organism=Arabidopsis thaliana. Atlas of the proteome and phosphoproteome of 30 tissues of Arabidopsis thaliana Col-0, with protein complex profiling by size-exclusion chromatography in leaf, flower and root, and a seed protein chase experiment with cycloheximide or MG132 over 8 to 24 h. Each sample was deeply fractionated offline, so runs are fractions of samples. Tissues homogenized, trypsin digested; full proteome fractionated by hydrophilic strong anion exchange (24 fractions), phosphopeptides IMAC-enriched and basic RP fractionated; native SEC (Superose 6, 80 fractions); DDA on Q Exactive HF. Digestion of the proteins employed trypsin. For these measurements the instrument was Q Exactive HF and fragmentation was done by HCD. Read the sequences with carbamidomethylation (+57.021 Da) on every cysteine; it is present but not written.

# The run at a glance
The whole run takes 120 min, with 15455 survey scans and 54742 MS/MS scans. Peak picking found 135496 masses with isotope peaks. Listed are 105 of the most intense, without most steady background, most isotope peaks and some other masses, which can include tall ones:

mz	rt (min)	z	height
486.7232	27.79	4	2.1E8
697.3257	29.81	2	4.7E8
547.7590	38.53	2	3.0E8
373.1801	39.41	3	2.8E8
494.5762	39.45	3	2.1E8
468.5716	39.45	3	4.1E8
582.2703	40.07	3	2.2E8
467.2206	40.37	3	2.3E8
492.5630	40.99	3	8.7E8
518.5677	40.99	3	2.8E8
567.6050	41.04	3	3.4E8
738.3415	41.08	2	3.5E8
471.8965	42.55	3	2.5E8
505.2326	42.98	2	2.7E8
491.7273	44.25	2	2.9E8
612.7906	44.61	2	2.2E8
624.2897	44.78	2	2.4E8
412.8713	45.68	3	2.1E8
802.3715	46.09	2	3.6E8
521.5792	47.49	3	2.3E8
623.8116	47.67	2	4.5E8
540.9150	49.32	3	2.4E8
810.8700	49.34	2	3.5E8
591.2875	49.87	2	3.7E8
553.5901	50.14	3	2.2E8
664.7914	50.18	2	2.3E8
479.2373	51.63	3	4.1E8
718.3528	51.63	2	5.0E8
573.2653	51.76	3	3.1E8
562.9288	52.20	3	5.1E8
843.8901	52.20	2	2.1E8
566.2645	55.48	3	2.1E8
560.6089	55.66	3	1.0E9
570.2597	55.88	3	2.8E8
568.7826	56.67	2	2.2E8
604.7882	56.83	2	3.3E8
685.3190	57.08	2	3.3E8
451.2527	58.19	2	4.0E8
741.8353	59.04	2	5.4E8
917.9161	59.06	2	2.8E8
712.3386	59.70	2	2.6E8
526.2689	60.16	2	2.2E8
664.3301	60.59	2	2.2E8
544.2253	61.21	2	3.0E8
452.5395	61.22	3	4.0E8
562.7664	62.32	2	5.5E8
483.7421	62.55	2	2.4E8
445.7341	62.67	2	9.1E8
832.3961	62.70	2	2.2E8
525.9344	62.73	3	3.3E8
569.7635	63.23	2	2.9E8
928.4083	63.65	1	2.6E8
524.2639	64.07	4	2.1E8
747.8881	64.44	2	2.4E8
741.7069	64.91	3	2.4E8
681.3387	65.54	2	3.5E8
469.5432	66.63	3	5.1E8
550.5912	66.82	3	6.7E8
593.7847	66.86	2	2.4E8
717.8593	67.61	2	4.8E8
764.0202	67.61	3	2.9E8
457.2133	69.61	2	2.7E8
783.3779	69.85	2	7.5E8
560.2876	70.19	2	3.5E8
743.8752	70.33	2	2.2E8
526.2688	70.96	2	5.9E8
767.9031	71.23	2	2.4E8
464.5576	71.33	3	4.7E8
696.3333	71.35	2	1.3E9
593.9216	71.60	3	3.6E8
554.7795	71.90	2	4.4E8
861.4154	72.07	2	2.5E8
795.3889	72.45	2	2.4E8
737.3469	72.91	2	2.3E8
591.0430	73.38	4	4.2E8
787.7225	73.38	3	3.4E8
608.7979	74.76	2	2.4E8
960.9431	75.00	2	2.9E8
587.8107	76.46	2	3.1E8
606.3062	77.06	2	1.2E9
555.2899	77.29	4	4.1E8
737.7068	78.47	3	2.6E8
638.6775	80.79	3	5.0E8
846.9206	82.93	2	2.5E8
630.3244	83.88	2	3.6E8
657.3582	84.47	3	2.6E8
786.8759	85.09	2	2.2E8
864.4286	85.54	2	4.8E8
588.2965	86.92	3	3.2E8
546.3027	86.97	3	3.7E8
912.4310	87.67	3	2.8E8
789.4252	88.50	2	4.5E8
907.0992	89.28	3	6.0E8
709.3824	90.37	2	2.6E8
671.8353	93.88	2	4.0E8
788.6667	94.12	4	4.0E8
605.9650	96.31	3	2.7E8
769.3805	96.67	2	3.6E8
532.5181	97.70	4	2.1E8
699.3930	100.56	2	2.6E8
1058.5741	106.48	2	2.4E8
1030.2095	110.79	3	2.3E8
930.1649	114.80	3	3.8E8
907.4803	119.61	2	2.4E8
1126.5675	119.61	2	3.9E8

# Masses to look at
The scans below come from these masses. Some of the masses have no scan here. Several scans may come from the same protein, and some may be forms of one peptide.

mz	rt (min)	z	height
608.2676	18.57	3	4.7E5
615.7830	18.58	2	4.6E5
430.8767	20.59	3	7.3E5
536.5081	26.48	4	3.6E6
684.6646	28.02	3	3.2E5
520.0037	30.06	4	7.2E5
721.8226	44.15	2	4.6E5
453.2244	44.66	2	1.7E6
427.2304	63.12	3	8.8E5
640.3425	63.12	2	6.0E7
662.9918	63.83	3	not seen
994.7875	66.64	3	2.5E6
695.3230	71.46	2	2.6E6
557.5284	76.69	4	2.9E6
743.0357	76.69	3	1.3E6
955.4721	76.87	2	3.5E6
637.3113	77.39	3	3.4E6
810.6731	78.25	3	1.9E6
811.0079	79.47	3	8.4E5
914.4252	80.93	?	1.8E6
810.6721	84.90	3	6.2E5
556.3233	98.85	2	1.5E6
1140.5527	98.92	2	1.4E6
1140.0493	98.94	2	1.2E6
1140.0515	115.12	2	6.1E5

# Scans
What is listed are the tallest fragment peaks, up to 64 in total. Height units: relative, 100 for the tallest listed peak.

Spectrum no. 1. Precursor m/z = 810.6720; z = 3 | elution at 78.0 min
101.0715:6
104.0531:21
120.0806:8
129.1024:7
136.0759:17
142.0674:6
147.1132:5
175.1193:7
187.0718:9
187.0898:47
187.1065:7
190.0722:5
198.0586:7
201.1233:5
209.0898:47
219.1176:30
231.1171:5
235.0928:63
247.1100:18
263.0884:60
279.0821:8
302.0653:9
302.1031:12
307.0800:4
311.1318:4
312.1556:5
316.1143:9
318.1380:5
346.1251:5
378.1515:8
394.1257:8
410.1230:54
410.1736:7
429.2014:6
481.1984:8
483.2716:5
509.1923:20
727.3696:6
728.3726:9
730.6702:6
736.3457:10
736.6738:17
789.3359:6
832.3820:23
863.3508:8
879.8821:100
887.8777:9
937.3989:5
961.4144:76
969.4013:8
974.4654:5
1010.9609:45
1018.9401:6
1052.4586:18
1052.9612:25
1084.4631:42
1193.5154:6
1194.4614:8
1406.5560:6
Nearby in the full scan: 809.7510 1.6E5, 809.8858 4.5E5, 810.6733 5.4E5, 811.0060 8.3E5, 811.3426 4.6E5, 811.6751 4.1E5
Plausible peptides:
1. MMM[+15.9949]VYPVRPDSEDCSFYMR - 90%
From: Zinc finger CCCH domain-containing protein 67 (At5g63260, Q5RJC5)
Fragment matches:
101.0715:6 <none>
104.0531:21 <immonium M>
120.0806:8 <immonium F>
129.1024:7 <none>
136.0759:17 <immonium Y>
142.0674:6 <none>
147.1132:5 <none>
175.1193:7 <y(1)>
187.0718:9 <none>
187.0898:47 <none>
187.1065:7 <none>
190.0722:5 <none>
198.0586:7 <none>
201.1233:5 <none>
209.0898:47 <none>
219.1176:30 <int M[+15.9949]V-CO>
231.1171:5 <none>
235.0928:63 <a(2)>
247.1100:18 <int M[+15.9949]V>
263.0884:60 <b(2)>
279.0821:8 <int MM[+15.9949]>
302.0653:9 <none>
302.1031:12 <none>
307.0800:4 <none>
311.1318:4 <none>
312.1556:5 <none>
316.1143:9 <none>
318.1380:5 <none>
346.1251:5 <b(3)-CH4SO>
378.1515:8 <int MM[+15.9949]V>
394.1257:8 <none>
410.1230:54 <b(3)>
410.1736:7 <int M[+15.9949]VY>
429.2014:6 <none>
481.1984:8 <a(4)>
483.2716:5 <none>
509.1923:20 <b(4)>
727.3696:6 <none>
728.3726:9 <none>
730.6702:6 <none>
736.3457:10 <none>
736.6738:17 <none>
789.3359:6 <p-CH4SO^3>
832.3820:23 <none>
863.3508:8 <y(6)>
879.8821:100 <y(14)^2>
887.8777:9 <none>
937.3989:5 <none>
961.4144:76 <y(15)^2>
969.4013:8 <none>
974.4654:5 <none>
1010.9609:45 <y(16)^2>
1018.9401:6 <none>
1052.4586:18 <none>
1052.9612:25 <none>
1084.4631:42 <y(17)^2>
1193.5154:6 <none>
1194.4614:8 <y(9)>
1406.5560:6 <none>

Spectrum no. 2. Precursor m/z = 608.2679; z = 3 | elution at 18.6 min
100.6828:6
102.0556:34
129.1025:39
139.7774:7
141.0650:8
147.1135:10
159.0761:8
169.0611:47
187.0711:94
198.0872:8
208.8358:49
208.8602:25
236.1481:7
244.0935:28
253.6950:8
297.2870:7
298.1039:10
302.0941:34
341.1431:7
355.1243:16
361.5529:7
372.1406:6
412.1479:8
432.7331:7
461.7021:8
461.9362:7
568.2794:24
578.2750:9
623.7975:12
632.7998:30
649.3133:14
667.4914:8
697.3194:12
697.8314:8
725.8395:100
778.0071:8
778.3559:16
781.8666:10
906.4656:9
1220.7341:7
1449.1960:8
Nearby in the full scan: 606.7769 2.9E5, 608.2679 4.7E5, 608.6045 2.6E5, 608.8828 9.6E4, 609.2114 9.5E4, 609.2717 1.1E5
Plausible peptides:
1. EGGEGEETQKEANESTK - 99%
From: PWWP domain-containing protein 3 (PDP3, Q9FNE4)
Fragment matches:
100.6828:6 <none>
102.0556:34 <a(1)>
129.1025:39 <y(1)-H2O>
139.7774:7 <none>
141.0650:8 <none>
147.1135:10 <y(1)>
159.0761:8 <a(2)>
169.0611:47 <b(2)-H2O>
187.0711:94 <b(2)>
198.0872:8 <none>
208.8358:49 <none>
208.8602:25 <none>
236.1481:7 <none>
244.0935:28 <b(3)>
253.6950:8 <none>
297.2870:7 <none>
298.1039:10 <none>
302.0941:34 <none>
341.1431:7 <none>
355.1243:16 <b(4)-H2O>
361.5529:7 <none>
372.1406:6 <none>
412.1479:8 <b(5)-H2O>
432.7331:7 <none>
461.7021:8 <none>
461.9362:7 <none>
568.2794:24 <y(10)^2>
578.2750:9 <y(5)>
623.7975:12 <y(11)-H2O^2>
632.7998:30 <y(11)^2>
649.3133:14 <y(6)>
667.4914:8 <none>
697.3194:12 <y(12)^2>
697.8314:8 <none>
725.8395:100 <y(13)^2>
778.0071:8 <none>
778.3559:16 <y(7)>
781.8666:10 <none>
906.4656:9 <y(8)>
1220.7341:7 <none>
1449.1960:8 <none>

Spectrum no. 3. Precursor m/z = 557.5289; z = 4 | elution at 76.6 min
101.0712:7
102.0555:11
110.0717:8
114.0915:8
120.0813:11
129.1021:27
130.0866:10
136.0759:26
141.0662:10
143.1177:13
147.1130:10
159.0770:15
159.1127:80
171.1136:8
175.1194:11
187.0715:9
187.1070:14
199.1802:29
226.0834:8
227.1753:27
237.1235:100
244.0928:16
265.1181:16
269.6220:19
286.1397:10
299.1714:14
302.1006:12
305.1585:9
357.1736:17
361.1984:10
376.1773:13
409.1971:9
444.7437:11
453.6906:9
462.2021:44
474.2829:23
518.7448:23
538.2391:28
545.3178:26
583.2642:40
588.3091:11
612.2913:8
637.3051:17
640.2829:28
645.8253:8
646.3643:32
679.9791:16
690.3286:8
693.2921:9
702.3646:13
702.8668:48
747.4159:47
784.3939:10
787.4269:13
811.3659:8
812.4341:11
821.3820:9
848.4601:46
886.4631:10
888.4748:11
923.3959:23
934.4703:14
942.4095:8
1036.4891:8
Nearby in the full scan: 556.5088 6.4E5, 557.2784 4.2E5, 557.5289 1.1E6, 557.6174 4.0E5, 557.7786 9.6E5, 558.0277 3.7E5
Plausible peptides:
1. RHDEVNGDLENVTTTALWR at M+1 - 99%
From: PWWP domain-containing protein 3 (PDP3, Q9FNE4)
Fragment matches:
101.0712:7 <none>
102.0555:11 <immonium E>
110.0717:8 <immonium H>
114.0915:8 <none>
120.0813:11 <none>
129.1021:27 <none>
130.0866:10 <none>
136.0759:26 <none>
141.0662:10 <none>
143.1177:13 <none>
147.1130:10 <none>
159.0770:15 <none>
159.1127:80 <none>
171.1136:8 <none>
175.1194:11 <y(1)>
187.0715:9 <none>
187.1070:14 <none>
199.1802:29 <none>
226.0834:8 <none>
227.1753:27 <none>
237.1235:100 <none>
244.0928:16 <none>
265.1181:16 <none>
269.6220:19 <b(4)^2>
286.1397:10 <int GDL>
299.1714:14 <none>
302.1006:12 <none>
305.1585:9 <none>
357.1736:17 <none>
361.1984:10 <y(2)>
376.1773:13 <b(6)^2>
409.1971:9 <b(3)>
444.7437:11 <none>
453.6906:9 <b(8)-NH3^2>
462.2021:44 <b(8)^2>
474.2829:23 <y(3)>
518.7448:23 <b(9)^2>
538.2391:28 <b(4)>
545.3178:26 <y(4)>
583.2642:40 <b(10)^2>
588.3091:11 <none>
612.2913:8 <none>
637.3051:17 <b(5)>
640.2829:28 <b(11)^2>
645.8253:8 <none>
646.3643:32 <y(5)>
679.9791:16 <none>
690.3286:8 <none>
693.2921:9 <none>
702.3646:13 <none>
702.8668:48 <none>
747.4159:47 <y(6)>
784.3939:10 <none>
787.4269:13 <none>
811.3659:8 <none>
812.4341:11 <none>
821.3820:9 <none>
848.4601:46 <y(7)>
886.4631:10 <none>
888.4748:11 <none>
923.3959:23 <b(8)>
934.4703:14 <none>
942.4095:8 <none>
1036.4891:8 <b(9)>

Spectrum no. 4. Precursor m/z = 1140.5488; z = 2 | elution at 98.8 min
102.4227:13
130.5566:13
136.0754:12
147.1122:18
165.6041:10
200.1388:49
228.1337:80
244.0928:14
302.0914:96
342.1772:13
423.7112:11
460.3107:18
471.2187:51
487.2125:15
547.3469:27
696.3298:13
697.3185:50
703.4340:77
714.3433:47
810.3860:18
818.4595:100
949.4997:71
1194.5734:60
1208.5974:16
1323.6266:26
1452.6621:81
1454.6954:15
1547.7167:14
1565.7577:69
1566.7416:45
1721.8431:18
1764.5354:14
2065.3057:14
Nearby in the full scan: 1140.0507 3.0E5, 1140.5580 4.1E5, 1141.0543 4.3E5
Plausible peptides:
1. NLNESGVIEDCVMN[+0.9840]GVSSLLK at M+1 - 90%
From: PWWP domain-containing protein 3 (PDP3, Q9FNE4)
Fragment matches:
102.4227:13 <none>
130.5566:13 <none>
136.0754:12 <none>
147.1122:18 <y(1)>
165.6041:10 <none>
200.1388:49 <a(2)>
228.1337:80 <b(2)>
244.0928:14 <int NE>
302.0914:96 <none>
342.1772:13 <b(3)>
423.7112:11 <none>
460.3107:18 <y(4)>
471.2187:51 <b(4)>
487.2125:15 <none>
547.3469:27 <y(5)>
696.3298:13 <b(7)-H2O>
697.3185:50 <b(7)-NH3>
703.4340:77 <y(7)>
714.3433:47 <b(7)>
810.3860:18 <none>
818.4595:100 <y(8)>
949.4997:71 <y(9)>
1194.5734:60 <none>
1208.5974:16 <y(11)>
1323.6266:26 <y(12)>
1452.6621:81 <y(13)>
1454.6954:15 <none>
1547.7167:14 <none>
1565.7577:69 <y(14)>
1566.7416:45 <none>
1721.8431:18 <y(16)>
1764.5354:14 <none>
2065.3057:14 <none>

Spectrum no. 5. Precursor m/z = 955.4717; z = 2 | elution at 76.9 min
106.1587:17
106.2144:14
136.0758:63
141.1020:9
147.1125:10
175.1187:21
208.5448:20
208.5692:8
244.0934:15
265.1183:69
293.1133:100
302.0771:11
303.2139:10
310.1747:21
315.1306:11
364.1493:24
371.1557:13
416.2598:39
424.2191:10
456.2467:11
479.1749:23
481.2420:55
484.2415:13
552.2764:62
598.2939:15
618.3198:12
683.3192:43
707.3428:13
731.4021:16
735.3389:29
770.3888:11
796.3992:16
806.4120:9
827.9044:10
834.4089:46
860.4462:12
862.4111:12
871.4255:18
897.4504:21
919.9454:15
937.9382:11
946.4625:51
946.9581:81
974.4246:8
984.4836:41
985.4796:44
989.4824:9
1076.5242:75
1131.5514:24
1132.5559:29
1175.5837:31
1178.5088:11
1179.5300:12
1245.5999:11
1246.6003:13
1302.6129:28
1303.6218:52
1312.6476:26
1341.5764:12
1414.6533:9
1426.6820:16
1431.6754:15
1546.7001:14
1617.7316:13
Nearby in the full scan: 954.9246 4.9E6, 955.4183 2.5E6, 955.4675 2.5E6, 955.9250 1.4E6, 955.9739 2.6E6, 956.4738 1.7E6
Plausible peptides:
1. APSDLNHVSEELSDQLR - 90%
From: Zinc finger CCCH domain-containing protein 67 (At5g63260, Q5RJC5)
Fragment matches:
106.1587:17 <none>
106.2144:14 <none>
136.0758:63 <none>
141.1020:9 <a(2)>
147.1125:10 <none>
175.1187:21 <y(1)>
208.5448:20 <none>
208.5692:8 <none>
244.0934:15 <none>
265.1183:69 <none>
293.1133:100 <none>
302.0771:11 <none>
303.2139:10 <none>
310.1747:21 <none>
315.1306:11 <none>
364.1493:24 <none>
371.1557:13 <b(4)>
416.2598:39 <y(3)>
424.2191:10 <none>
456.2467:11 <a(5)>
479.1749:23 <none>
481.2420:55 <none>
484.2415:13 <b(5)>
552.2764:62 <none>
598.2939:15 <none>
618.3198:12 <y(5)>
683.3192:43 <none>
707.3428:13 <a(7)>
731.4021:16 <y(6)>
735.3389:29 <b(7)>
770.3888:11 <y(13)^2>
796.3992:16 <none>
806.4120:9 <a(8)>
827.9044:10 <y(14)^2>
834.4089:46 <b(8)>
860.4462:12 <y(7)>
862.4111:12 <y(15)-H2O^2>
871.4255:18 <y(15)^2>
897.4504:21 <none>
919.9454:15 <y(16)^2>
937.9382:11 <none>
946.4625:51 <p-H2O^2>
946.9581:81 <p-NH3^2>
974.4246:8 <none>
984.4836:41 <none>
985.4796:44 <none>
989.4824:9 <y(8)>
1076.5242:75 <y(9)>
1131.5514:24 <none>
1132.5559:29 <none>
1175.5837:31 <y(10)>
1178.5088:11 <none>
1179.5300:12 <b(11)>
1245.5999:11 <none>
1246.6003:13 <none>
1302.6129:28 <none>
1303.6218:52 <none>
1312.6476:26 <y(11)>
1341.5764:12 <none>
1414.6533:9 <none>
1426.6820:16 <y(12)>
1431.6754:15 <none>
1546.7001:14 <none>
1617.7316:13 <none>

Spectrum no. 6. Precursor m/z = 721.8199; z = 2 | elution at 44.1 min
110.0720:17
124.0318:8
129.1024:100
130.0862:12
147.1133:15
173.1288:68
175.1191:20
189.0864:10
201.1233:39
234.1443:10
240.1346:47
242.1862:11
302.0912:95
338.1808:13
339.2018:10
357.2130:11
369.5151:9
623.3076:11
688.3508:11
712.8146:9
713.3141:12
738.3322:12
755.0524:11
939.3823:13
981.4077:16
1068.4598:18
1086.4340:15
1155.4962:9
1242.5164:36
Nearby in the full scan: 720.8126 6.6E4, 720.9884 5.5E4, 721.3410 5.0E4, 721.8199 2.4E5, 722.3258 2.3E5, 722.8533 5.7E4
Plausible peptides:
1. SISSSGDADGDIYR - 99%
From: Protein INCREASED PETAL GROWTH ANISOTROPY 1 (IPGA1, Q8L7S5)
Fragment matches:
110.0720:17 <none>
124.0318:8 <none>
129.1024:100 <none>
130.0862:12 <none>
147.1133:15 <none>
173.1288:68 <a(2)>
175.1191:20 <y(1)>
189.0864:10 <none>
201.1233:39 <b(2)>
234.1443:10 <none>
240.1346:47 <none>
242.1862:11 <none>
302.0912:95 <none>
338.1808:13 <y(2)>
339.2018:10 <none>
357.2130:11 <none>
369.5151:9 <none>
623.3076:11 <y(5)>
688.3508:11 <none>
712.8146:9 <p-H2O^2>
713.3141:12 <p-NH3^2>
738.3322:12 <y(6)>
755.0524:11 <none>
939.3823:13 <none>
981.4077:16 <y(9)>
1068.4598:18 <y(10)>
1086.4340:15 <none>
1155.4962:9 <y(11)>
1242.5164:36 <y(12)>

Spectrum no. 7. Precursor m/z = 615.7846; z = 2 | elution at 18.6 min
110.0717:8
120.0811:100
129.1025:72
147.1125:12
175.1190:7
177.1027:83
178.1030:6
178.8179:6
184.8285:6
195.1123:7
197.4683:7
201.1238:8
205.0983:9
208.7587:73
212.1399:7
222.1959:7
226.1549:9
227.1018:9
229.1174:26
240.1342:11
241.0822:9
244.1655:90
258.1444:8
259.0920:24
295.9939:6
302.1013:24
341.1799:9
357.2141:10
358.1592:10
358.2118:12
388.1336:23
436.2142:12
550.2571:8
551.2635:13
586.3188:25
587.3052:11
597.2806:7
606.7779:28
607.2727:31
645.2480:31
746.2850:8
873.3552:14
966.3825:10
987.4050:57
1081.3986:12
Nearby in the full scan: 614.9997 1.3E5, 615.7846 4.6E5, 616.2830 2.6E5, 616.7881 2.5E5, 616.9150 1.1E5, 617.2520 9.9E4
Plausible peptides:
1. ERDEDVENPK - 99%
From: Zinc finger CCCH domain-containing protein 67 (At5g63260, Q5RJC5)
Fragment matches:
110.0717:8 <none>
120.0811:100 <none>
129.1025:72 <y(1)-H2O>
147.1125:12 <y(1)>
175.1190:7 <none>
177.1027:83 <none>
178.1030:6 <none>
178.8179:6 <none>
184.8285:6 <none>
195.1123:7 <none>
197.4683:7 <none>
201.1238:8 <none>
205.0983:9 <none>
208.7587:73 <none>
212.1399:7 <none>
222.1959:7 <none>
226.1549:9 <y(2)-H2O>
227.1018:9 <none>
229.1174:26 <none>
240.1342:11 <none>
241.0822:9 <none>
244.1655:90 <y(2)>
258.1444:8 <none>
259.0920:24 <none>
295.9939:6 <none>
302.1013:24 <none>
341.1799:9 <y(3)-NH3>
357.2141:10 <none>
358.1592:10 <none>
358.2118:12 <y(3)>
388.1336:23 <none>
436.2142:12 <none>
550.2571:8 <none>
551.2635:13 <y(9)^2>
586.3188:25 <y(5)>
587.3052:11 <none>
597.2806:7 <none>
606.7779:28 <p-H2O^2>
607.2727:31 <p-NH3^2>
645.2480:31 <b(5)>
746.2850:8 <none>
873.3552:14 <b(7)>
966.3825:10 <none>
987.4050:57 <b(8)>
1081.3986:12 <none>

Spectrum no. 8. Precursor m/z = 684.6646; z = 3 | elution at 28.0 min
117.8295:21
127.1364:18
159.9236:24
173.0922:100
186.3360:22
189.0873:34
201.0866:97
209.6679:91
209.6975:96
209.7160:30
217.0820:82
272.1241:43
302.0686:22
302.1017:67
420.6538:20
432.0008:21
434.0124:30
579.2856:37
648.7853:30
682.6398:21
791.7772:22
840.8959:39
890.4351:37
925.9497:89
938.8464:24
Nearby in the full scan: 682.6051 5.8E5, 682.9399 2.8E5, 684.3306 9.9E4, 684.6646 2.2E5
Plausible peptides:
1. AEAVEEEETRKESVESTK at M+1 - 60%
From: PWWP domain-containing protein 3 (PDP3, Q9FNE4), if the peptide is right
Fragment matches:
117.8295:21 <none>
127.1364:18 <none>
159.9236:24 <none>
173.0922:100 <a(2)>
186.3360:22 <none>
189.0873:34 <none>
201.0866:97 <b(2)>
209.6679:91 <none>
209.6975:96 <none>
209.7160:30 <none>
217.0820:82 <none>
272.1241:43 <b(3)>
302.0686:22 <none>
302.1017:67 <none>
420.6538:20 <none>
432.0008:21 <none>
434.0124:30 <none>
579.2856:37 <none>
648.7853:30 <none>
682.6398:21 <none>
791.7772:22 <none>
840.8959:39 <y(14)^2>
890.4351:37 <y(15)^2>
925.9497:89 <y(16)^2>
938.8464:24 <none>

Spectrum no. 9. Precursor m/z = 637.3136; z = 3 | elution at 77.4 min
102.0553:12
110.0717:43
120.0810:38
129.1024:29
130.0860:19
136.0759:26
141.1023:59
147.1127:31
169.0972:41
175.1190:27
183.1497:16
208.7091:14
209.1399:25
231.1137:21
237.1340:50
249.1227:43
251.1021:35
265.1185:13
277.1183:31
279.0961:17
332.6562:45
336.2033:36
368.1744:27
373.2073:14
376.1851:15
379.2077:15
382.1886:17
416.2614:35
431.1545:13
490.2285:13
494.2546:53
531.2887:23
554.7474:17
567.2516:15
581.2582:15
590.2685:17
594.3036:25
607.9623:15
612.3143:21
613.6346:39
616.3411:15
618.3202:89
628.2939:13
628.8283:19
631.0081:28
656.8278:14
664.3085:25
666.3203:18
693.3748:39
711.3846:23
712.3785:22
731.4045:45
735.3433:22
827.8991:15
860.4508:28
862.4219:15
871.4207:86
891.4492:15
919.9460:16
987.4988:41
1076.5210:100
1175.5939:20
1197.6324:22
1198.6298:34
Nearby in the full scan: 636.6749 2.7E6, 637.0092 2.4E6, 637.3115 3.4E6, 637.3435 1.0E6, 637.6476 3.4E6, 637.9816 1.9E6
The same neutral mass as scan 5, in a different charge state. Shared peaks include scan 5's y(5), y(6), y(7), y(9), y(10), y(14)^2, y(15)^2 and y(16)^2.
Plausible peptides:
1. APSDLNHVSEELSDQLR - 99%
From: Zinc finger CCCH domain-containing protein 67 (At5g63260, Q5RJC5)
Fragment matches:
102.0553:12 <immonium E>
110.0717:43 <immonium H>
120.0810:38 <none>
129.1024:29 <none>
130.0860:19 <none>
136.0759:26 <none>
141.1023:59 <a(2)>
147.1127:31 <none>
169.0972:41 <b(2)>
175.1190:27 <y(1)>
183.1497:16 <none>
208.7091:14 <none>
209.1399:25 <int HV-CO>
231.1137:21 <none>
237.1340:50 <int HV>
249.1227:43 <none>
251.1021:35 <none>
265.1185:13 <none>
277.1183:31 <none>
279.0961:17 <none>
332.6562:45 <none>
336.2033:36 <none>
368.1744:27 <b(7)^2>
373.2073:14 <none>
376.1851:15 <none>
379.2077:15 <none>
382.1886:17 <none>
416.2614:35 <y(3)>
431.1545:13 <none>
490.2285:13 <none>
494.2546:53 <none>
531.2887:23 <y(4)>
554.7474:17 <none>
567.2516:15 <none>
581.2582:15 <b(6)-NH3>
590.2685:17 <b(11)^2>
594.3036:25 <none>
607.9623:15 <none>
612.3143:21 <none>
613.6346:39 <y(16)^3>
616.3411:15 <none>
618.3202:89 <y(5)>
628.2939:13 <none>
628.8283:19 <none>
631.0081:28 <none>
656.8278:14 <y(11)^2>
664.3085:25 <int PSDLNH>
666.3203:18 <none>
693.3748:39 <none>
711.3846:23 <none>
712.3785:22 <none>
731.4045:45 <y(6)>
735.3433:22 <b(7)>
827.8991:15 <y(14)^2>
860.4508:28 <y(7)>
862.4219:15 <y(15)-H2O^2>
871.4207:86 <y(15)^2>
891.4492:15 <none>
919.9460:16 <y(16)^2>
987.4988:41 <none>
1076.5210:100 <y(9)>
1175.5939:20 <y(10)>
1197.6324:22 <none>
1198.6298:34 <none>
Apparently also in the isolation window: EFVVHVPLPDEKEIEK, charge 3, m/z 636.67; its peaks: y(1) 147.1127, b(2) 277.1183, b(3) 376.1851, b(5) 612.3143, b(6) 711.3846, y(8) 987.4988, y(10) 1197.6324

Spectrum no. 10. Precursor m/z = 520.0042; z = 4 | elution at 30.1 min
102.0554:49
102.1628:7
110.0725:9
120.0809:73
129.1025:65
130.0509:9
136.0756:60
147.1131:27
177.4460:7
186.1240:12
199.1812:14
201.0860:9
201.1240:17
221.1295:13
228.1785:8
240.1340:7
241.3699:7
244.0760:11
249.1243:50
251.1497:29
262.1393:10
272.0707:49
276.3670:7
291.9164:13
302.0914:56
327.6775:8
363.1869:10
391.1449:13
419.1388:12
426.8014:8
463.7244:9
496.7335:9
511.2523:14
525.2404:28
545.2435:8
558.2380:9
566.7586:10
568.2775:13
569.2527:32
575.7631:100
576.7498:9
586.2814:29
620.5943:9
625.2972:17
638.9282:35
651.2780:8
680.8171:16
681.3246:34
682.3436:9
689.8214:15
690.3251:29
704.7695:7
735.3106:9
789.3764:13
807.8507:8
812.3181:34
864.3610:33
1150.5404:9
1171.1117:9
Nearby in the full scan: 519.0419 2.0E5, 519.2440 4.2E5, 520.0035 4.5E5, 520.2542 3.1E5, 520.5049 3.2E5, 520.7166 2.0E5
Plausible peptides:
1. QKAEEIEVTGKEENETDK - 99%
From: PWWP domain-containing protein 3 (PDP3, Q9FNE4)
Fragment matches:
102.0554:49 <immonium E>
102.1628:7 <none>
110.0725:9 <none>
120.0809:73 <b(2)-H2O^2>
129.1025:65 <y(1)-H2O>
130.0509:9 <none>
136.0756:60 <none>
147.1131:27 <y(1)>
177.4460:7 <none>
186.1240:12 <none>
199.1812:14 <none>
201.0860:9 <none>
201.1240:17 <none>
221.1295:13 <none>
228.1785:8 <none>
240.1340:7 <b(2)-NH3>
241.3699:7 <none>
244.0760:11 <none>
249.1243:50 <none>
251.1497:29 <none>
262.1393:10 <y(2)>
272.0707:49 <none>
276.3670:7 <none>
291.9164:13 <none>
302.0914:56 <none>
327.6775:8 <none>
363.1869:10 <y(3)>
391.1449:13 <none>
419.1388:12 <none>
426.8014:8 <none>
463.7244:9 <none>
496.7335:9 <y(8)^2>
511.2523:14 <none>
525.2404:28 <y(9)^2>
545.2435:8 <none>
558.2380:9 <none>
566.7586:10 <y(10)-H2O^2>
568.2775:13 <b(5)-H2O>
569.2527:32 <b(5)-NH3>
575.7631:100 <y(10)^2>
576.7498:9 <none>
586.2814:29 <b(5)>
620.5943:9 <none>
625.2972:17 <y(11)^2>
638.9282:35 <none>
651.2780:8 <none>
680.8171:16 <y(12)-H2O^2>
681.3246:34 <none>
682.3436:9 <b(6)-NH3>
689.8214:15 <y(12)^2>
690.3251:29 <none>
704.7695:7 <none>
735.3106:9 <y(6)>
789.3764:13 <none>
807.8507:8 <none>
812.3181:34 <none>
864.3610:33 <y(7)>
1150.5404:9 <none>
1171.1117:9 <none>

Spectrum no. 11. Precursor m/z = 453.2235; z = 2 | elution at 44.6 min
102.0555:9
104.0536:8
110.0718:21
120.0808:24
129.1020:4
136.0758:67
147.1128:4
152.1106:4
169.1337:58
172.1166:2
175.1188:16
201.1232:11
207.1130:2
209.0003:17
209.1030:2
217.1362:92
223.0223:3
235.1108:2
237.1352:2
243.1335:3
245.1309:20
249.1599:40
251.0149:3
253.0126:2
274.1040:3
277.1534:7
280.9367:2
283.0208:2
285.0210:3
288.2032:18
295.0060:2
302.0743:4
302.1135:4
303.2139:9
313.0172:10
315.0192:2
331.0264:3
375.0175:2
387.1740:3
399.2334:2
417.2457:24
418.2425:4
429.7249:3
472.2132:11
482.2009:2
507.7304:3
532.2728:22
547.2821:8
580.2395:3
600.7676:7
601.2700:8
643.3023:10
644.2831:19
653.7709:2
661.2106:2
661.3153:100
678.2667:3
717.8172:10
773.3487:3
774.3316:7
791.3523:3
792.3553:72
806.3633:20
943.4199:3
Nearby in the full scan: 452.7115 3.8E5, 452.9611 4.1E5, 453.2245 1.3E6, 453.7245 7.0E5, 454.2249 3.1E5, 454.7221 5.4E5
Plausible peptides:
1. IMEDELR - 99%
From: PX domain-containing protein EREL1 (EREL1, F4JTJ2)
Fragment matches:
102.0555:9 <immonium E>
104.0536:8 <immonium M>
110.0718:21 <none>
120.0808:24 <none>
129.1020:4 <none>
136.0758:67 <none>
147.1128:4 <none>
152.1106:4 <none>
169.1337:58 <none>
172.1166:2 <none>
175.1188:16 <y(1)>
201.1232:11 <none>
207.1130:2 <none>
209.0003:17 <none>
209.1030:2 <none>
217.1362:92 <a(2)>
223.0223:3 <none>
235.1108:2 <none>
237.1352:2 <none>
243.1335:3 <int EL>
245.1309:20 <b(2)>
249.1599:40 <none>
251.0149:3 <none>
253.0126:2 <none>
274.1040:3 <none>
277.1534:7 <none>
280.9367:2 <none>
283.0208:2 <none>
285.0210:3 <none>
288.2032:18 <y(2)>
295.0060:2 <none>
302.0743:4 <none>
302.1135:4 <none>
303.2139:9 <none>
313.0172:10 <none>
315.0192:2 <none>
331.0264:3 <none>
375.0175:2 <none>
387.1740:3 <none>
399.2334:2 <y(3)-H2O>
417.2457:24 <y(3)>
418.2425:4 <none>
429.7249:3 <none>
472.2132:11 <none>
482.2009:2 <none>
507.7304:3 <none>
532.2728:22 <y(4)>
547.2821:8 <none>
580.2395:3 <none>
600.7676:7 <none>
601.2700:8 <none>
643.3023:10 <y(5)-H2O>
644.2831:19 <y(5)-NH3>
653.7709:2 <none>
661.2106:2 <none>
661.3153:100 <y(5)>
678.2667:3 <none>
717.8172:10 <none>
773.3487:3 <none>
774.3316:7 <none>
791.3523:3 <none>
792.3553:72 <y(6)>
806.3633:20 <none>
943.4199:3 <none>

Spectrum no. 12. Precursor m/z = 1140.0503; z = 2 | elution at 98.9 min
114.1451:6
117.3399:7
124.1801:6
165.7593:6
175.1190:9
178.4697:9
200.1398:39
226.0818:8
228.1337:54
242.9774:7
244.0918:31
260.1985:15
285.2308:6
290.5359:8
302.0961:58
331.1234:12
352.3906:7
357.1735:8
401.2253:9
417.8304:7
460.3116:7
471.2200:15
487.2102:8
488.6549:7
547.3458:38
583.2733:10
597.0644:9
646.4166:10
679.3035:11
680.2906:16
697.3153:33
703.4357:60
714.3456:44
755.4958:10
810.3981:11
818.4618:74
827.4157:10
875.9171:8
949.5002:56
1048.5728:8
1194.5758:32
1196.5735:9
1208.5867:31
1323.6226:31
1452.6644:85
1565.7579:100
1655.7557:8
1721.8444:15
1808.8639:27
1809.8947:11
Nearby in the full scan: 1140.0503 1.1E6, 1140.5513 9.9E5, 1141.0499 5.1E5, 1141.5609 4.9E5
Plausible peptides:
1. NLNESGVIEDCVMN[+0.9840]GVSSLLK - 99%
From: PWWP domain-containing protein 3 (PDP3, Q9FNE4)
Fragment matches:
114.1451:6 <none>
117.3399:7 <none>
124.1801:6 <none>
165.7593:6 <none>
175.1190:9 <none>
178.4697:9 <none>
200.1398:39 <a(2)>
226.0818:8 <int NE-H2O>
228.1337:54 <b(2)>
242.9774:7 <none>
244.0918:31 <int NE>
260.1985:15 <y(2)>
285.2308:6 <none>
290.5359:8 <none>
302.0961:58 <none>
331.1234:12 <int NES>
352.3906:7 <none>
357.1735:8 <none>
401.2253:9 <none>
417.8304:7 <none>
460.3116:7 <y(4)>
471.2200:15 <b(4)>
487.2102:8 <none>
488.6549:7 <none>
547.3458:38 <y(5)>
583.2733:10 <none>
597.0644:9 <none>
646.4166:10 <y(6)>
679.3035:11 <none>
680.2906:16 <none>
697.3153:33 <b(7)-NH3>
703.4357:60 <y(7)>
714.3456:44 <b(7)>
755.4958:10 <none>
810.3981:11 <b(8)-NH3>
818.4618:74 <y(8)>
827.4157:10 <b(8)>
875.9171:8 <none>
949.5002:56 <y(9)>
1048.5728:8 <y(10)>
1194.5758:32 <none>
1196.5735:9 <none>
1208.5867:31 <y(11)>
1323.6226:31 <y(12)>
1452.6644:85 <y(13)>
1565.7579:100 <y(14)>
1655.7557:8 <none>
1721.8444:15 <y(16)>
1808.8639:27 <y(17)>
1809.8947:11 <none>

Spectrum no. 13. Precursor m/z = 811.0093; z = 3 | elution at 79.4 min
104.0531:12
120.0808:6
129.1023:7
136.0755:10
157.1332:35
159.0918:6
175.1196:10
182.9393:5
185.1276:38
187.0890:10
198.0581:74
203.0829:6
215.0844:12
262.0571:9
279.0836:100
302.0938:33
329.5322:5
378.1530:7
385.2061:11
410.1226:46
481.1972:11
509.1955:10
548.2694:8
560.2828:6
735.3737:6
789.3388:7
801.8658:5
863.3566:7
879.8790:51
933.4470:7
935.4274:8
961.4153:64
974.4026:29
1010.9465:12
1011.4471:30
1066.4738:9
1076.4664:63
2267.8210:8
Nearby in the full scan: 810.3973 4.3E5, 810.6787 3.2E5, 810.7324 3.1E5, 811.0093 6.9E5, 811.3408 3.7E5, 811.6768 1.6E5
Plausible peptides:
1. MM[+15.9949]MVYPVRPDSEDCSFYMR at M+1 - 70%
2. M[+15.9949]MMVYPVRPDSEDCSFYMR at M+1 - 20%
From: Zinc finger CCCH domain-containing protein 67 (At5g63260, Q5RJC5)
Fragment matches (top candidate):
104.0531:12 <immonium M>
120.0808:6 <immonium F>
129.1023:7 <none>
136.0755:10 <immonium Y>
157.1332:35 <none>
159.0918:6 <none>
175.1196:10 <y(1)>
182.9393:5 <none>
185.1276:38 <none>
187.0890:10 <none>
198.0581:74 <none>
203.0829:6 <none>
215.0844:12 <b(2)-CH4SO>
262.0571:9 <none>
279.0836:100 <b(2)>
302.0938:33 <none>
329.5322:5 <none>
378.1530:7 <int M[+15.9949]MV>
385.2061:11 <none>
410.1226:46 <b(3)>
481.1972:11 <a(4)>
509.1955:10 <b(4)>
548.2694:8 <none>
560.2828:6 <none>
735.3737:6 <none>
789.3388:7 <p-CH4SO^3>
801.8658:5 <none>
863.3566:7 <y(6)>
879.8790:51 <y(14)^2>
933.4470:7 <none>
935.4274:8 <none>
961.4153:64 <y(15)^2>
974.4026:29 <none>
1010.9465:12 <y(16)^2>
1011.4471:30 <y(16)^2+i>
1066.4738:9 <none>
1076.4664:63 <y(17)^2>
2267.8210:8 <none>

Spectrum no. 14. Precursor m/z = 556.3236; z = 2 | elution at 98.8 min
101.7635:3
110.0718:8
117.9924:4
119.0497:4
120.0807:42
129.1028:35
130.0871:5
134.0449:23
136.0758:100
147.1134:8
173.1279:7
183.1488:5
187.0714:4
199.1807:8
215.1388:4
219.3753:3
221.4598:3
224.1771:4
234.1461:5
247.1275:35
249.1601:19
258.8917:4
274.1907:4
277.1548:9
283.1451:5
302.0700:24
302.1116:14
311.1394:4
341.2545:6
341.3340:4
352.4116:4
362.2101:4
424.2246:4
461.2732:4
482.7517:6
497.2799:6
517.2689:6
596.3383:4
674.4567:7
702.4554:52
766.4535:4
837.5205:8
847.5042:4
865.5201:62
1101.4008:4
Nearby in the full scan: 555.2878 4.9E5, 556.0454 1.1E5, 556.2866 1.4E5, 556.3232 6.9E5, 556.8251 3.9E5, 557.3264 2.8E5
Plausible peptides:
1. KIVTLFYLD - 99%
From: Cysteine sulfinate desulfinase/cysteine desulfurase and related enzymes (At2g43945, F4IT21)
Fragment matches:
101.7635:3 <none>
110.0718:8 <none>
117.9924:4 <none>
119.0497:4 <none>
120.0807:42 <immonium F>
129.1028:35 <none>
130.0871:5 <none>
134.0449:23 <y(1)>
136.0758:100 <immonium Y>
147.1134:8 <none>
173.1279:7 <none>
183.1488:5 <none>
187.0714:4 <none>
199.1807:8 <none>
215.1388:4 <int TL>
219.3753:3 <none>
221.4598:3 <none>
224.1771:4 <b(2)-H2O>
234.1461:5 <none>
247.1275:35 <y(2)>
249.1601:19 <int YL-CO>
258.8917:4 <none>
274.1907:4 <none>
277.1548:9 <int YL>
283.1451:5 <int FY-CO>
302.0700:24 <none>
302.1116:14 <none>
311.1394:4 <int FY>
341.2545:6 <b(3)>
341.3340:4 <none>
352.4116:4 <none>
362.2101:4 <int TLF>
424.2246:4 <int LFY>
461.2732:4 <int VTLF>
482.7517:6 <none>
497.2799:6 <none>
517.2689:6 <none>
596.3383:4 <none>
674.4567:7 <a(6)>
702.4554:52 <b(6)>
766.4535:4 <none>
837.5205:8 <a(7)>
847.5042:4 <b(7)-H2O>
865.5201:62 <b(7)>
1101.4008:4 <none>

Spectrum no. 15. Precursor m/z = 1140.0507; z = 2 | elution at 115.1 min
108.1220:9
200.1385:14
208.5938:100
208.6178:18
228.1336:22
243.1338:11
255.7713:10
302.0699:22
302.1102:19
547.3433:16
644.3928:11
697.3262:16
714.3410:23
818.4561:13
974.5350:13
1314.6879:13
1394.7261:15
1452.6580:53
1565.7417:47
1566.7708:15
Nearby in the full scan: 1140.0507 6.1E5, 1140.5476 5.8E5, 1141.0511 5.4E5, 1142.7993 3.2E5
Same precursor as scan 12, but 16 min later. Recurring here: scan 12's b(2), b(7), y(5), y(8), y(13) and y(14).
Plausible peptides:
1. NLNESGVIEDCVMN[+0.9840]GVSSLLK - 85%
From: PWWP domain-containing protein 3 (PDP3, Q9FNE4)
Fragment matches:
108.1220:9 <none>
200.1385:14 <a(2)>
208.5938:100 <none>
208.6178:18 <none>
228.1336:22 <b(2)>
243.1338:11 <int IE>
255.7713:10 <none>
302.0699:22 <none>
302.1102:19 <none>
547.3433:16 <y(5)>
644.3928:11 <none>
697.3262:16 <none>
714.3410:23 <b(7)>
818.4561:13 <y(8)>
974.5350:13 <none>
1314.6879:13 <none>
1394.7261:15 <none>
1452.6580:53 <y(13)>
1565.7417:47 <y(14)>
1566.7708:15 <none>

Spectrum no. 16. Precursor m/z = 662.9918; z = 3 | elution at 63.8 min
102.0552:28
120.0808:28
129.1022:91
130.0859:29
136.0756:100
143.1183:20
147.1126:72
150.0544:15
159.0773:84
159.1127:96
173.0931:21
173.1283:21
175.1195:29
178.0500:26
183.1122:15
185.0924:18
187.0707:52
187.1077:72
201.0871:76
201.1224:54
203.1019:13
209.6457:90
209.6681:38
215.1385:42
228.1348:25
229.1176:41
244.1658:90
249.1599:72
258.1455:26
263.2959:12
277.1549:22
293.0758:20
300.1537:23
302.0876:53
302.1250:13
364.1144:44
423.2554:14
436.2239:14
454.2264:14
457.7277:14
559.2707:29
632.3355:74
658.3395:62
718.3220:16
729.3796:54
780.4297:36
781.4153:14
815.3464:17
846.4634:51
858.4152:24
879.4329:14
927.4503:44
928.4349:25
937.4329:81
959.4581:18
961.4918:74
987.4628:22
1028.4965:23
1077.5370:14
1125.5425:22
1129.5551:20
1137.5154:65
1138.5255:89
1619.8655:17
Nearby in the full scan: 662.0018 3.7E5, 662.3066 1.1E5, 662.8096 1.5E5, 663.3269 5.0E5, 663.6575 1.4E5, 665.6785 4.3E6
Plausible peptides:
1. KTEAEVAETTM[+15.9949]EVEYLK - 99%
From: PWWP domain-containing protein 3 (PDP3, Q9FNE4)
Fragment matches:
102.0552:28 <immonium E>
120.0808:28 <none>
129.1022:91 <y(1)-H2O>
130.0859:29 <y(1)-NH3>
136.0756:100 <immonium Y>
143.1183:20 <none>
147.1126:72 <y(1)>
150.0544:15 <none>
159.0773:84 <none>
159.1127:96 <none>
173.0931:21 <none>
173.1283:21 <none>
175.1195:29 <none>
178.0500:26 <none>
183.1122:15 <none>
185.0924:18 <none>
187.0707:52 <none>
187.1077:72 <none>
201.0871:76 <none>
201.1224:54 <none>
203.1019:13 <none>
209.6457:90 <none>
209.6681:38 <none>
215.1385:42 <none>
228.1348:25 <none>
229.1176:41 <none>
244.1658:90 <none>
249.1599:72 <none>
258.1455:26 <none>
263.2959:12 <none>
277.1549:22 <none>
293.0758:20 <none>
300.1537:23 <none>
302.0876:53 <none>
302.1250:13 <none>
364.1144:44 <none>
423.2554:14 <y(3)>
436.2239:14 <none>
454.2264:14 <none>
457.7277:14 <none>
559.2707:29 <b(5)>
632.3355:74 <none>
658.3395:62 <b(6)>
718.3220:16 <b(13)^2>
729.3796:54 <b(7)>
780.4297:36 <none>
781.4153:14 <none>
815.3464:17 <none>
846.4634:51 <none>
858.4152:24 <b(8)>
879.4329:14 <none>
927.4503:44 <y(7)>
928.4349:25 <none>
937.4329:81 <none>
959.4581:18 <b(9)>
961.4918:74 <none>
987.4628:22 <none>
1028.4965:23 <y(8)>
1077.5370:14 <none>
1125.5425:22 <none>
1129.5551:20 <y(9)>
1137.5154:65 <none>
1138.5255:89 <none>
1619.8655:17 <none>

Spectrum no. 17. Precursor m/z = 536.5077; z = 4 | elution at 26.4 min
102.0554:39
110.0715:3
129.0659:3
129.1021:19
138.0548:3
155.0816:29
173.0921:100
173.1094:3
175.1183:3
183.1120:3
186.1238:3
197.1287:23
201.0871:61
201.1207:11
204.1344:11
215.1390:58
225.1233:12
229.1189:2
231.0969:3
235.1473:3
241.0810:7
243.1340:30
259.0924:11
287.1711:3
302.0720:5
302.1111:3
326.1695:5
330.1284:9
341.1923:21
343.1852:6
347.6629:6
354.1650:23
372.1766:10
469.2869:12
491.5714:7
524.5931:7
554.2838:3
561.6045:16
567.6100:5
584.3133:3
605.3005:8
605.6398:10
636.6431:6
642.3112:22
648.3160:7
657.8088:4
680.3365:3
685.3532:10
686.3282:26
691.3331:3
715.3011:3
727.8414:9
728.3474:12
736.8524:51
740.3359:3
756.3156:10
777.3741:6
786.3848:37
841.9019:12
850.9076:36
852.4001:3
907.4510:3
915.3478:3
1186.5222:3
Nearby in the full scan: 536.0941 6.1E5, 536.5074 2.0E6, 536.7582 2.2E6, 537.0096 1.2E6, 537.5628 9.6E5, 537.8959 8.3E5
Plausible peptides:
1. AEEIEVTGKEENETDKHGK - 99%
From: PWWP domain-containing protein 3 (PDP3, Q9FNE4)
Fragment matches:
102.0554:39 <immonium E>
110.0715:3 <immonium H>
129.0659:3 <none>
129.1021:19 <y(1)-H2O>
138.0548:3 <none>
155.0816:29 <none>
173.0921:100 <a(2)>
173.1094:3 <none>
175.1183:3 <none>
183.1120:3 <none>
186.1238:3 <y(2)-H2O>
197.1287:23 <none>
201.0871:61 <b(2)>
201.1207:11 <none>
204.1344:11 <y(2)>
215.1390:58 <int EI-CO>
225.1233:12 <int EI-H2O>
229.1189:2 <int EV>
231.0969:3 <int ET>
235.1473:3 <y(4)^2>
241.0810:7 <int EE-H2O>
243.1340:30 <int EI>
259.0924:11 <int EE>
287.1711:3 <int TGK>
302.0720:5 <none>
302.1111:3 <none>
326.1695:5 <none>
330.1284:9 <b(3)>
341.1923:21 <y(3)>
343.1852:6 <y(6)^2>
347.6629:6 <none>
354.1650:23 <int EEI-H2O>
372.1766:10 <int EEI>
469.2869:12 <y(4)>
491.5714:7 <y(13)^3>
524.5931:7 <y(14)^3>
554.2838:3 <none>
561.6045:16 <none>
567.6100:5 <y(15)^3>
584.3133:3 <y(5)>
605.3005:8 <y(16)^3>
605.6398:10 <y(16)^3+i>
636.6431:6 <none>
642.3112:22 <none>
648.3160:7 <y(17)^3>
657.8088:4 <y(11)^2>
680.3365:3 <none>
685.3532:10 <none>
686.3282:26 <y(12)^2>
691.3331:3 <y(18)^3>
715.3011:3 <none>
727.8414:9 <y(13)-H2O^2>
728.3474:12 <y(13)-NH3^2>
736.8524:51 <y(13)^2>
740.3359:3 <none>
756.3156:10 <none>
777.3741:6 <y(14)-H2O^2>
786.3848:37 <y(14)^2>
841.9019:12 <y(15)-H2O^2>
850.9076:36 <y(15)^2>
852.4001:3 <none>
907.4510:3 <y(16)^2>
915.3478:3 <none>
1186.5222:3 <y(10)>

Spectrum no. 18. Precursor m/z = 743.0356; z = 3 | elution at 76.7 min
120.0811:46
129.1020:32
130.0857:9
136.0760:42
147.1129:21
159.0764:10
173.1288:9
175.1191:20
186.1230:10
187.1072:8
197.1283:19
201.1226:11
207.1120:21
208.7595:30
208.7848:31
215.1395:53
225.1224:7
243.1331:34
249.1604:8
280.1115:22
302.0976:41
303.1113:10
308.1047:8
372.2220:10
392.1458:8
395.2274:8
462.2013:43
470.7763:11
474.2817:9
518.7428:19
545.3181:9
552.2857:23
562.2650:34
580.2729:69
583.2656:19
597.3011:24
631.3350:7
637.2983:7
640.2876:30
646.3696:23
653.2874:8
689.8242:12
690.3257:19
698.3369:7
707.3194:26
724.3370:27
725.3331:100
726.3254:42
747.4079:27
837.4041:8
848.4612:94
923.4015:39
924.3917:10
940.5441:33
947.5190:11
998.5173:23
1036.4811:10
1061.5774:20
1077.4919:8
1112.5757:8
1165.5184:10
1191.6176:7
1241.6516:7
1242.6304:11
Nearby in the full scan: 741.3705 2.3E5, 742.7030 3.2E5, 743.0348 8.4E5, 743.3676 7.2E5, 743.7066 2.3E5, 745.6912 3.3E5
Plausible peptides:
1. RHDEVNGDLENVTTTALWR at M+1 - 99%
From: PWWP domain-containing protein 3 (PDP3, Q9FNE4)
Fragment matches:
120.0811:46 <none>
129.1020:32 <none>
130.0857:9 <none>
136.0760:42 <none>
147.1129:21 <none>
159.0764:10 <none>
173.1288:9 <none>
175.1191:20 <y(1)>
186.1230:10 <none>
187.1072:8 <none>
197.1283:19 <none>
201.1226:11 <none>
207.1120:21 <none>
208.7595:30 <none>
208.7848:31 <none>
215.1395:53 <none>
225.1224:7 <none>
243.1331:34 <none>
249.1604:8 <none>
280.1115:22 <none>
302.0976:41 <none>
303.1113:10 <none>
308.1047:8 <none>
372.2220:10 <none>
392.1458:8 <none>
395.2274:8 <none>
462.2013:43 <b(8)^2>
470.7763:11 <none>
474.2817:9 <y(3)>
518.7428:19 <b(9)^2>
545.3181:9 <y(4)>
552.2857:23 <none>
562.2650:34 <none>
580.2729:69 <none>
583.2656:19 <b(10)^2>
597.3011:24 <none>
631.3350:7 <none>
637.2983:7 <b(5)>
640.2876:30 <b(11)^2>
646.3696:23 <y(5)>
653.2874:8 <none>
689.8242:12 <b(12)^2>
690.3257:19 <b(12)^2+i>
698.3369:7 <none>
707.3194:26 <none>
724.3370:27 <none>
725.3331:100 <none>
726.3254:42 <none>
747.4079:27 <y(6)>
837.4041:8 <none>
848.4612:94 <y(7)>
923.4015:39 <b(8)>
924.3917:10 <none>
940.5441:33 <none>
947.5190:11 <y(8)>
998.5173:23 <none>
1036.4811:10 <b(9)>
1061.5774:20 <y(9)>
1077.4919:8 <none>
1112.5757:8 <none>
1165.5184:10 <b(10)>
1191.6176:7 <none>
1241.6516:7 <none>
1242.6304:11 <none>

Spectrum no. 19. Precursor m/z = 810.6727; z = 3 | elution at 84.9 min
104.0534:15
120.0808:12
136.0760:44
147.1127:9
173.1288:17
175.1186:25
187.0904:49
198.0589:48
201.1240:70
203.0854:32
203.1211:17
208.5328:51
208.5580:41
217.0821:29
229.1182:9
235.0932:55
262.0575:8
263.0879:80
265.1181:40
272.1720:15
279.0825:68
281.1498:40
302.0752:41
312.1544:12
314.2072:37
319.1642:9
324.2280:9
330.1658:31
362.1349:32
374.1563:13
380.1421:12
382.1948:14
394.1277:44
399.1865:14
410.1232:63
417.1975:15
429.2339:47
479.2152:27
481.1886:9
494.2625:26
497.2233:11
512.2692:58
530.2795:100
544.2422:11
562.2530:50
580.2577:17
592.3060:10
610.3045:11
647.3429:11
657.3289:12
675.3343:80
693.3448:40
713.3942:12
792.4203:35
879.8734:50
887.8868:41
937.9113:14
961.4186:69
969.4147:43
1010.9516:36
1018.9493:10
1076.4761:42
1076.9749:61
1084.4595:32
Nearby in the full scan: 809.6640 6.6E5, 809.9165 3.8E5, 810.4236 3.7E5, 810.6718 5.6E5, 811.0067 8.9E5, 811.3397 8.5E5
Plausible peptides:
1. MM[+15.9949]MVYPVRPDSEDCSFYMR - 40%
2. MMM[+15.9949]VYPVRPDSEDCSFYMR - 25%
3. M[+15.9949]MMVYPVRPDSEDCSFYMR - 10%
4. MMMVYPVRPDSEDCSFYM[+15.9949]R - 10%
From: Zinc finger CCCH domain-containing protein 67 (At5g63260, Q5RJC5)
Fragment matches (top candidate):
104.0534:15 <immonium M>
120.0808:12 <immonium F>
136.0760:44 <immonium Y>
147.1127:9 <none>
173.1288:17 <none>
175.1186:25 <y(1)>
187.0904:49 <none>
198.0589:48 <none>
201.1240:70 <none>
203.0854:32 <none>
203.1211:17 <none>
208.5328:51 <none>
208.5580:41 <none>
217.0821:29 <none>
229.1182:9 <none>
235.0932:55 <none>
262.0575:8 <none>
263.0879:80 <none>
265.1181:40 <none>
272.1720:15 <none>
279.0825:68 <b(2)>
281.1498:40 <none>
302.0752:41 <none>
312.1544:12 <none>
314.2072:37 <none>
319.1642:9 <none>
324.2280:9 <none>
330.1658:31 <none>
362.1349:32 <none>
374.1563:13 <none>
380.1421:12 <none>
382.1948:14 <none>
394.1277:44 <none>
399.1865:14 <none>
410.1232:63 <b(3)>
417.1975:15 <none>
429.2339:47 <none>
479.2152:27 <none>
481.1886:9 <y(7)-NH3^2>
494.2625:26 <none>
497.2233:11 <none>
512.2692:58 <none>
530.2795:100 <none>
544.2422:11 <none>
562.2530:50 <none>
580.2577:17 <none>
592.3060:10 <none>
610.3045:11 <none>
647.3429:11 <none>
657.3289:12 <none>
675.3343:80 <none>
693.3448:40 <none>
713.3942:12 <none>
792.4203:35 <none>
879.8734:50 <y(14)^2>
887.8868:41 <none>
937.9113:14 <none>
961.4186:69 <y(15)^2>
969.4147:43 <none>
1010.9516:36 <y(16)^2>
1018.9493:10 <none>
1076.4761:42 <y(17)^2>
1076.9749:61 <y(17)^2+i>
1084.4595:32 <none>

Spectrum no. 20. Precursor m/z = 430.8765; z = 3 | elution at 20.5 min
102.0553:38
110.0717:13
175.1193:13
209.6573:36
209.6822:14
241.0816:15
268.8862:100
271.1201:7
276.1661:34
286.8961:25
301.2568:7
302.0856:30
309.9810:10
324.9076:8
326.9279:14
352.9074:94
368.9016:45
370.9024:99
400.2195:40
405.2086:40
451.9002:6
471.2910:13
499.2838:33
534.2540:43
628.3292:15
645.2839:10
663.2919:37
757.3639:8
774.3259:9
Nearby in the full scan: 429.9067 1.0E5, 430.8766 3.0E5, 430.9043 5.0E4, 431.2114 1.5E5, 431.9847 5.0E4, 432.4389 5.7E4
Plausible peptides:
1. KAEAVEEEETR - 99%
From: PWWP domain-containing protein 3 (PDP3, Q9FNE4)
Fragment matches:
102.0553:38 <immonium E>
110.0717:13 <none>
175.1193:13 <y(1)>
209.6573:36 <none>
209.6822:14 <none>
241.0816:15 <none>
268.8862:100 <none>
271.1201:7 <none>
276.1661:34 <y(2)>
286.8961:25 <none>
301.2568:7 <none>
302.0856:30 <none>
309.9810:10 <none>
324.9076:8 <none>
326.9279:14 <none>
352.9074:94 <none>
368.9016:45 <none>
370.9024:99 <none>
400.2195:40 <b(4)>
405.2086:40 <y(3)>
451.9002:6 <none>
471.2910:13 <a(5)>
499.2838:33 <b(5)>
534.2540:43 <y(4)>
628.3292:15 <b(6)>
645.2839:10 <y(5)-H2O>
663.2919:37 <y(5)>
757.3639:8 <b(7)>
774.3259:9 <y(6)-H2O>

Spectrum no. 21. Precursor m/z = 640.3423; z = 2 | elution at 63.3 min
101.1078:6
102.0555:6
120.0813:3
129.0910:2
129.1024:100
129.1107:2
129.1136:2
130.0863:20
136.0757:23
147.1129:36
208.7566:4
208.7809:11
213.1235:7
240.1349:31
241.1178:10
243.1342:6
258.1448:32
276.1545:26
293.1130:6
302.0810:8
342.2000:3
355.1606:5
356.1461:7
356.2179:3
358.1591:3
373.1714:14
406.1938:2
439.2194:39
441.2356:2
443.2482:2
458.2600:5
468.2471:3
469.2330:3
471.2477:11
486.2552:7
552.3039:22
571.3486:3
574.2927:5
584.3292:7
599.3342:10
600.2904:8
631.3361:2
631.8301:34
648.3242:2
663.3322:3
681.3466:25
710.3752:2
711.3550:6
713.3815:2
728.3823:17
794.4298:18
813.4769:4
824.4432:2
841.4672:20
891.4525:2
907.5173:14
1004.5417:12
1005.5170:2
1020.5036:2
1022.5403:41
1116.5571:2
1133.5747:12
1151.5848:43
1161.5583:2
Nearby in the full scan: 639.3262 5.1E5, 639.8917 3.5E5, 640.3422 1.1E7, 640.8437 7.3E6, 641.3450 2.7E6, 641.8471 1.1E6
Plausible peptides:
1. KEDLIEIYEK - 99%
From: PWWP domain-containing protein 3 (PDP3, Q9FNE4)
Fragment matches:
101.1078:6 <a(1)>
102.0555:6 <immonium E>
120.0813:3 <none>
129.0910:2 <none>
129.1024:100 <y(1)-H2O>
129.1107:2 <none>
129.1136:2 <none>
130.0863:20 <y(1)-NH3>
136.0757:23 <immonium Y>
147.1129:36 <y(1)>
208.7566:4 <none>
208.7809:11 <none>
213.1235:7 <none>
240.1349:31 <b(2)-H2O>
241.1178:10 <b(2)-NH3>
243.1342:6 <int IE>
258.1448:32 <b(2)>
276.1545:26 <y(2)>
293.1130:6 <int YE>
302.0810:8 <none>
342.2000:3 <int DLI>
355.1606:5 <b(3)-H2O>
356.1461:7 <b(3)-NH3>
356.2179:3 <int LIE>
358.1591:3 <int EDL>
373.1714:14 <b(3)>
406.1938:2 <none>
439.2194:39 <y(3)>
441.2356:2 <none>
443.2482:2 <none>
458.2600:5 <a(4)>
468.2471:3 <b(4)-H2O>
469.2330:3 <b(4)-NH3>
471.2477:11 <int EDLI>
486.2552:7 <b(4)>
552.3039:22 <y(4)>
571.3486:3 <a(5)>
574.2927:5 <none>
584.3292:7 <none>
599.3342:10 <b(5)>
600.2904:8 <none>
631.3361:2 <p-H2O^2>
631.8301:34 <p-NH3^2>
648.3242:2 <none>
663.3322:3 <y(5)-H2O>
681.3466:25 <y(5)>
710.3752:2 <b(6)-H2O>
711.3550:6 <b(6)-NH3>
713.3815:2 <none>
728.3823:17 <b(6)>
794.4298:18 <y(6)>
813.4769:4 <a(7)>
824.4432:2 <b(7)-NH3>
841.4672:20 <b(7)>
891.4525:2 <none>
907.5173:14 <y(7)>
1004.5417:12 <none>
1005.5170:2 <y(8)-NH3>
1020.5036:2 <none>
1022.5403:41 <y(8)>
1116.5571:2 <none>
1133.5747:12 <b(9)>
1151.5848:43 <y(9)>
1161.5583:2 <none>

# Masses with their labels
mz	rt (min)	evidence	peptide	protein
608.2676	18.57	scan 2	EGGEGEETQKEANESTK	PDP3
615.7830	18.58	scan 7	ERDEDVENPK	At5g63260
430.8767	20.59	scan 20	KAEAVEEEETR	PDP3
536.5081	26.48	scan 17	AEEIEVTGKEENETDKHGK	PDP3
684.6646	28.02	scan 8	AEAVEEEETRKESVESTK at M+1 (uncertain)	PDP3, if the peptide is right
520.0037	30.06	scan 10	QKAEEIEVTGKEENETDK	PDP3
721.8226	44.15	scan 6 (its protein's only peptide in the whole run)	SISSSGDADGDIYR	IPGA1 (rests on one peptide)
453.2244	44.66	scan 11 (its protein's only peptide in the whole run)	IMEDELR	EREL1 (rests on one peptide)
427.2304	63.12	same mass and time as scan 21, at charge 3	KEDLIEIYEK	PDP3
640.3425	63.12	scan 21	KEDLIEIYEK	PDP3
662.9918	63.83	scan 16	KTEAEVAETTM[+15.9949]EVEYLK	PDP3
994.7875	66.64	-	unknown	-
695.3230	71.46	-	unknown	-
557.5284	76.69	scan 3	RHDEVNGDLENVTTTALWR at M+1	PDP3
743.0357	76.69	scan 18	RHDEVNGDLENVTTTALWR at M+1	PDP3
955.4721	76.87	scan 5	APSDLNHVSEELSDQLR	At5g63260
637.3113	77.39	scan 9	APSDLNHVSEELSDQLR	At5g63260
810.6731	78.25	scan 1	MMM[+15.9949]VYPVRPDSEDCSFYMR	At5g63260
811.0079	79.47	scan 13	MM[+15.9949]MVYPVRPDSEDCSFYMR at M+1 (site uncertain)	At5g63260
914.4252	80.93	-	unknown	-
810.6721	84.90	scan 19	MM[+15.9949]MVYPVRPDSEDCSFYMR (site uncertain)	At5g63260
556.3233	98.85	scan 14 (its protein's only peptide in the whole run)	KIVTLFYLD	Cysteine sulfinate desulfinase/cysteine desulfurase and related enzymes (F4IT21) (rests on one peptide)
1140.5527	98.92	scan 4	NLNESGVIEDCVMN[+0.9840]GVSSLLK at M+1	PDP3
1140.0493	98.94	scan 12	NLNESGVIEDCVMN[+0.9840]GVSSLLK	PDP3
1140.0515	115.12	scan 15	NLNESGVIEDCVMN[+0.9840]GVSSLLK	PDP3

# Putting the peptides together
- Scans 1, 5, 7, 9, 13 and 19: 3 peptides of Zinc finger CCCH domain-containing protein 67 (At5g63260, Q5RJC5). These scans cover residues 33-49, 94-112 and 141-150 of its 435 residues.
- Scans 2, 3, 4, 10, 12, 15, 16, 17, 18, 20 and 21: 8 peptides of PWWP domain-containing protein 3 (PDP3, Q9FNE4). These scans cover residues 63-83, 420-438, 707-727, 742-758, 800-810, 879-888 and 950-966 of its 1008 residues. Scan 8 may belong here too.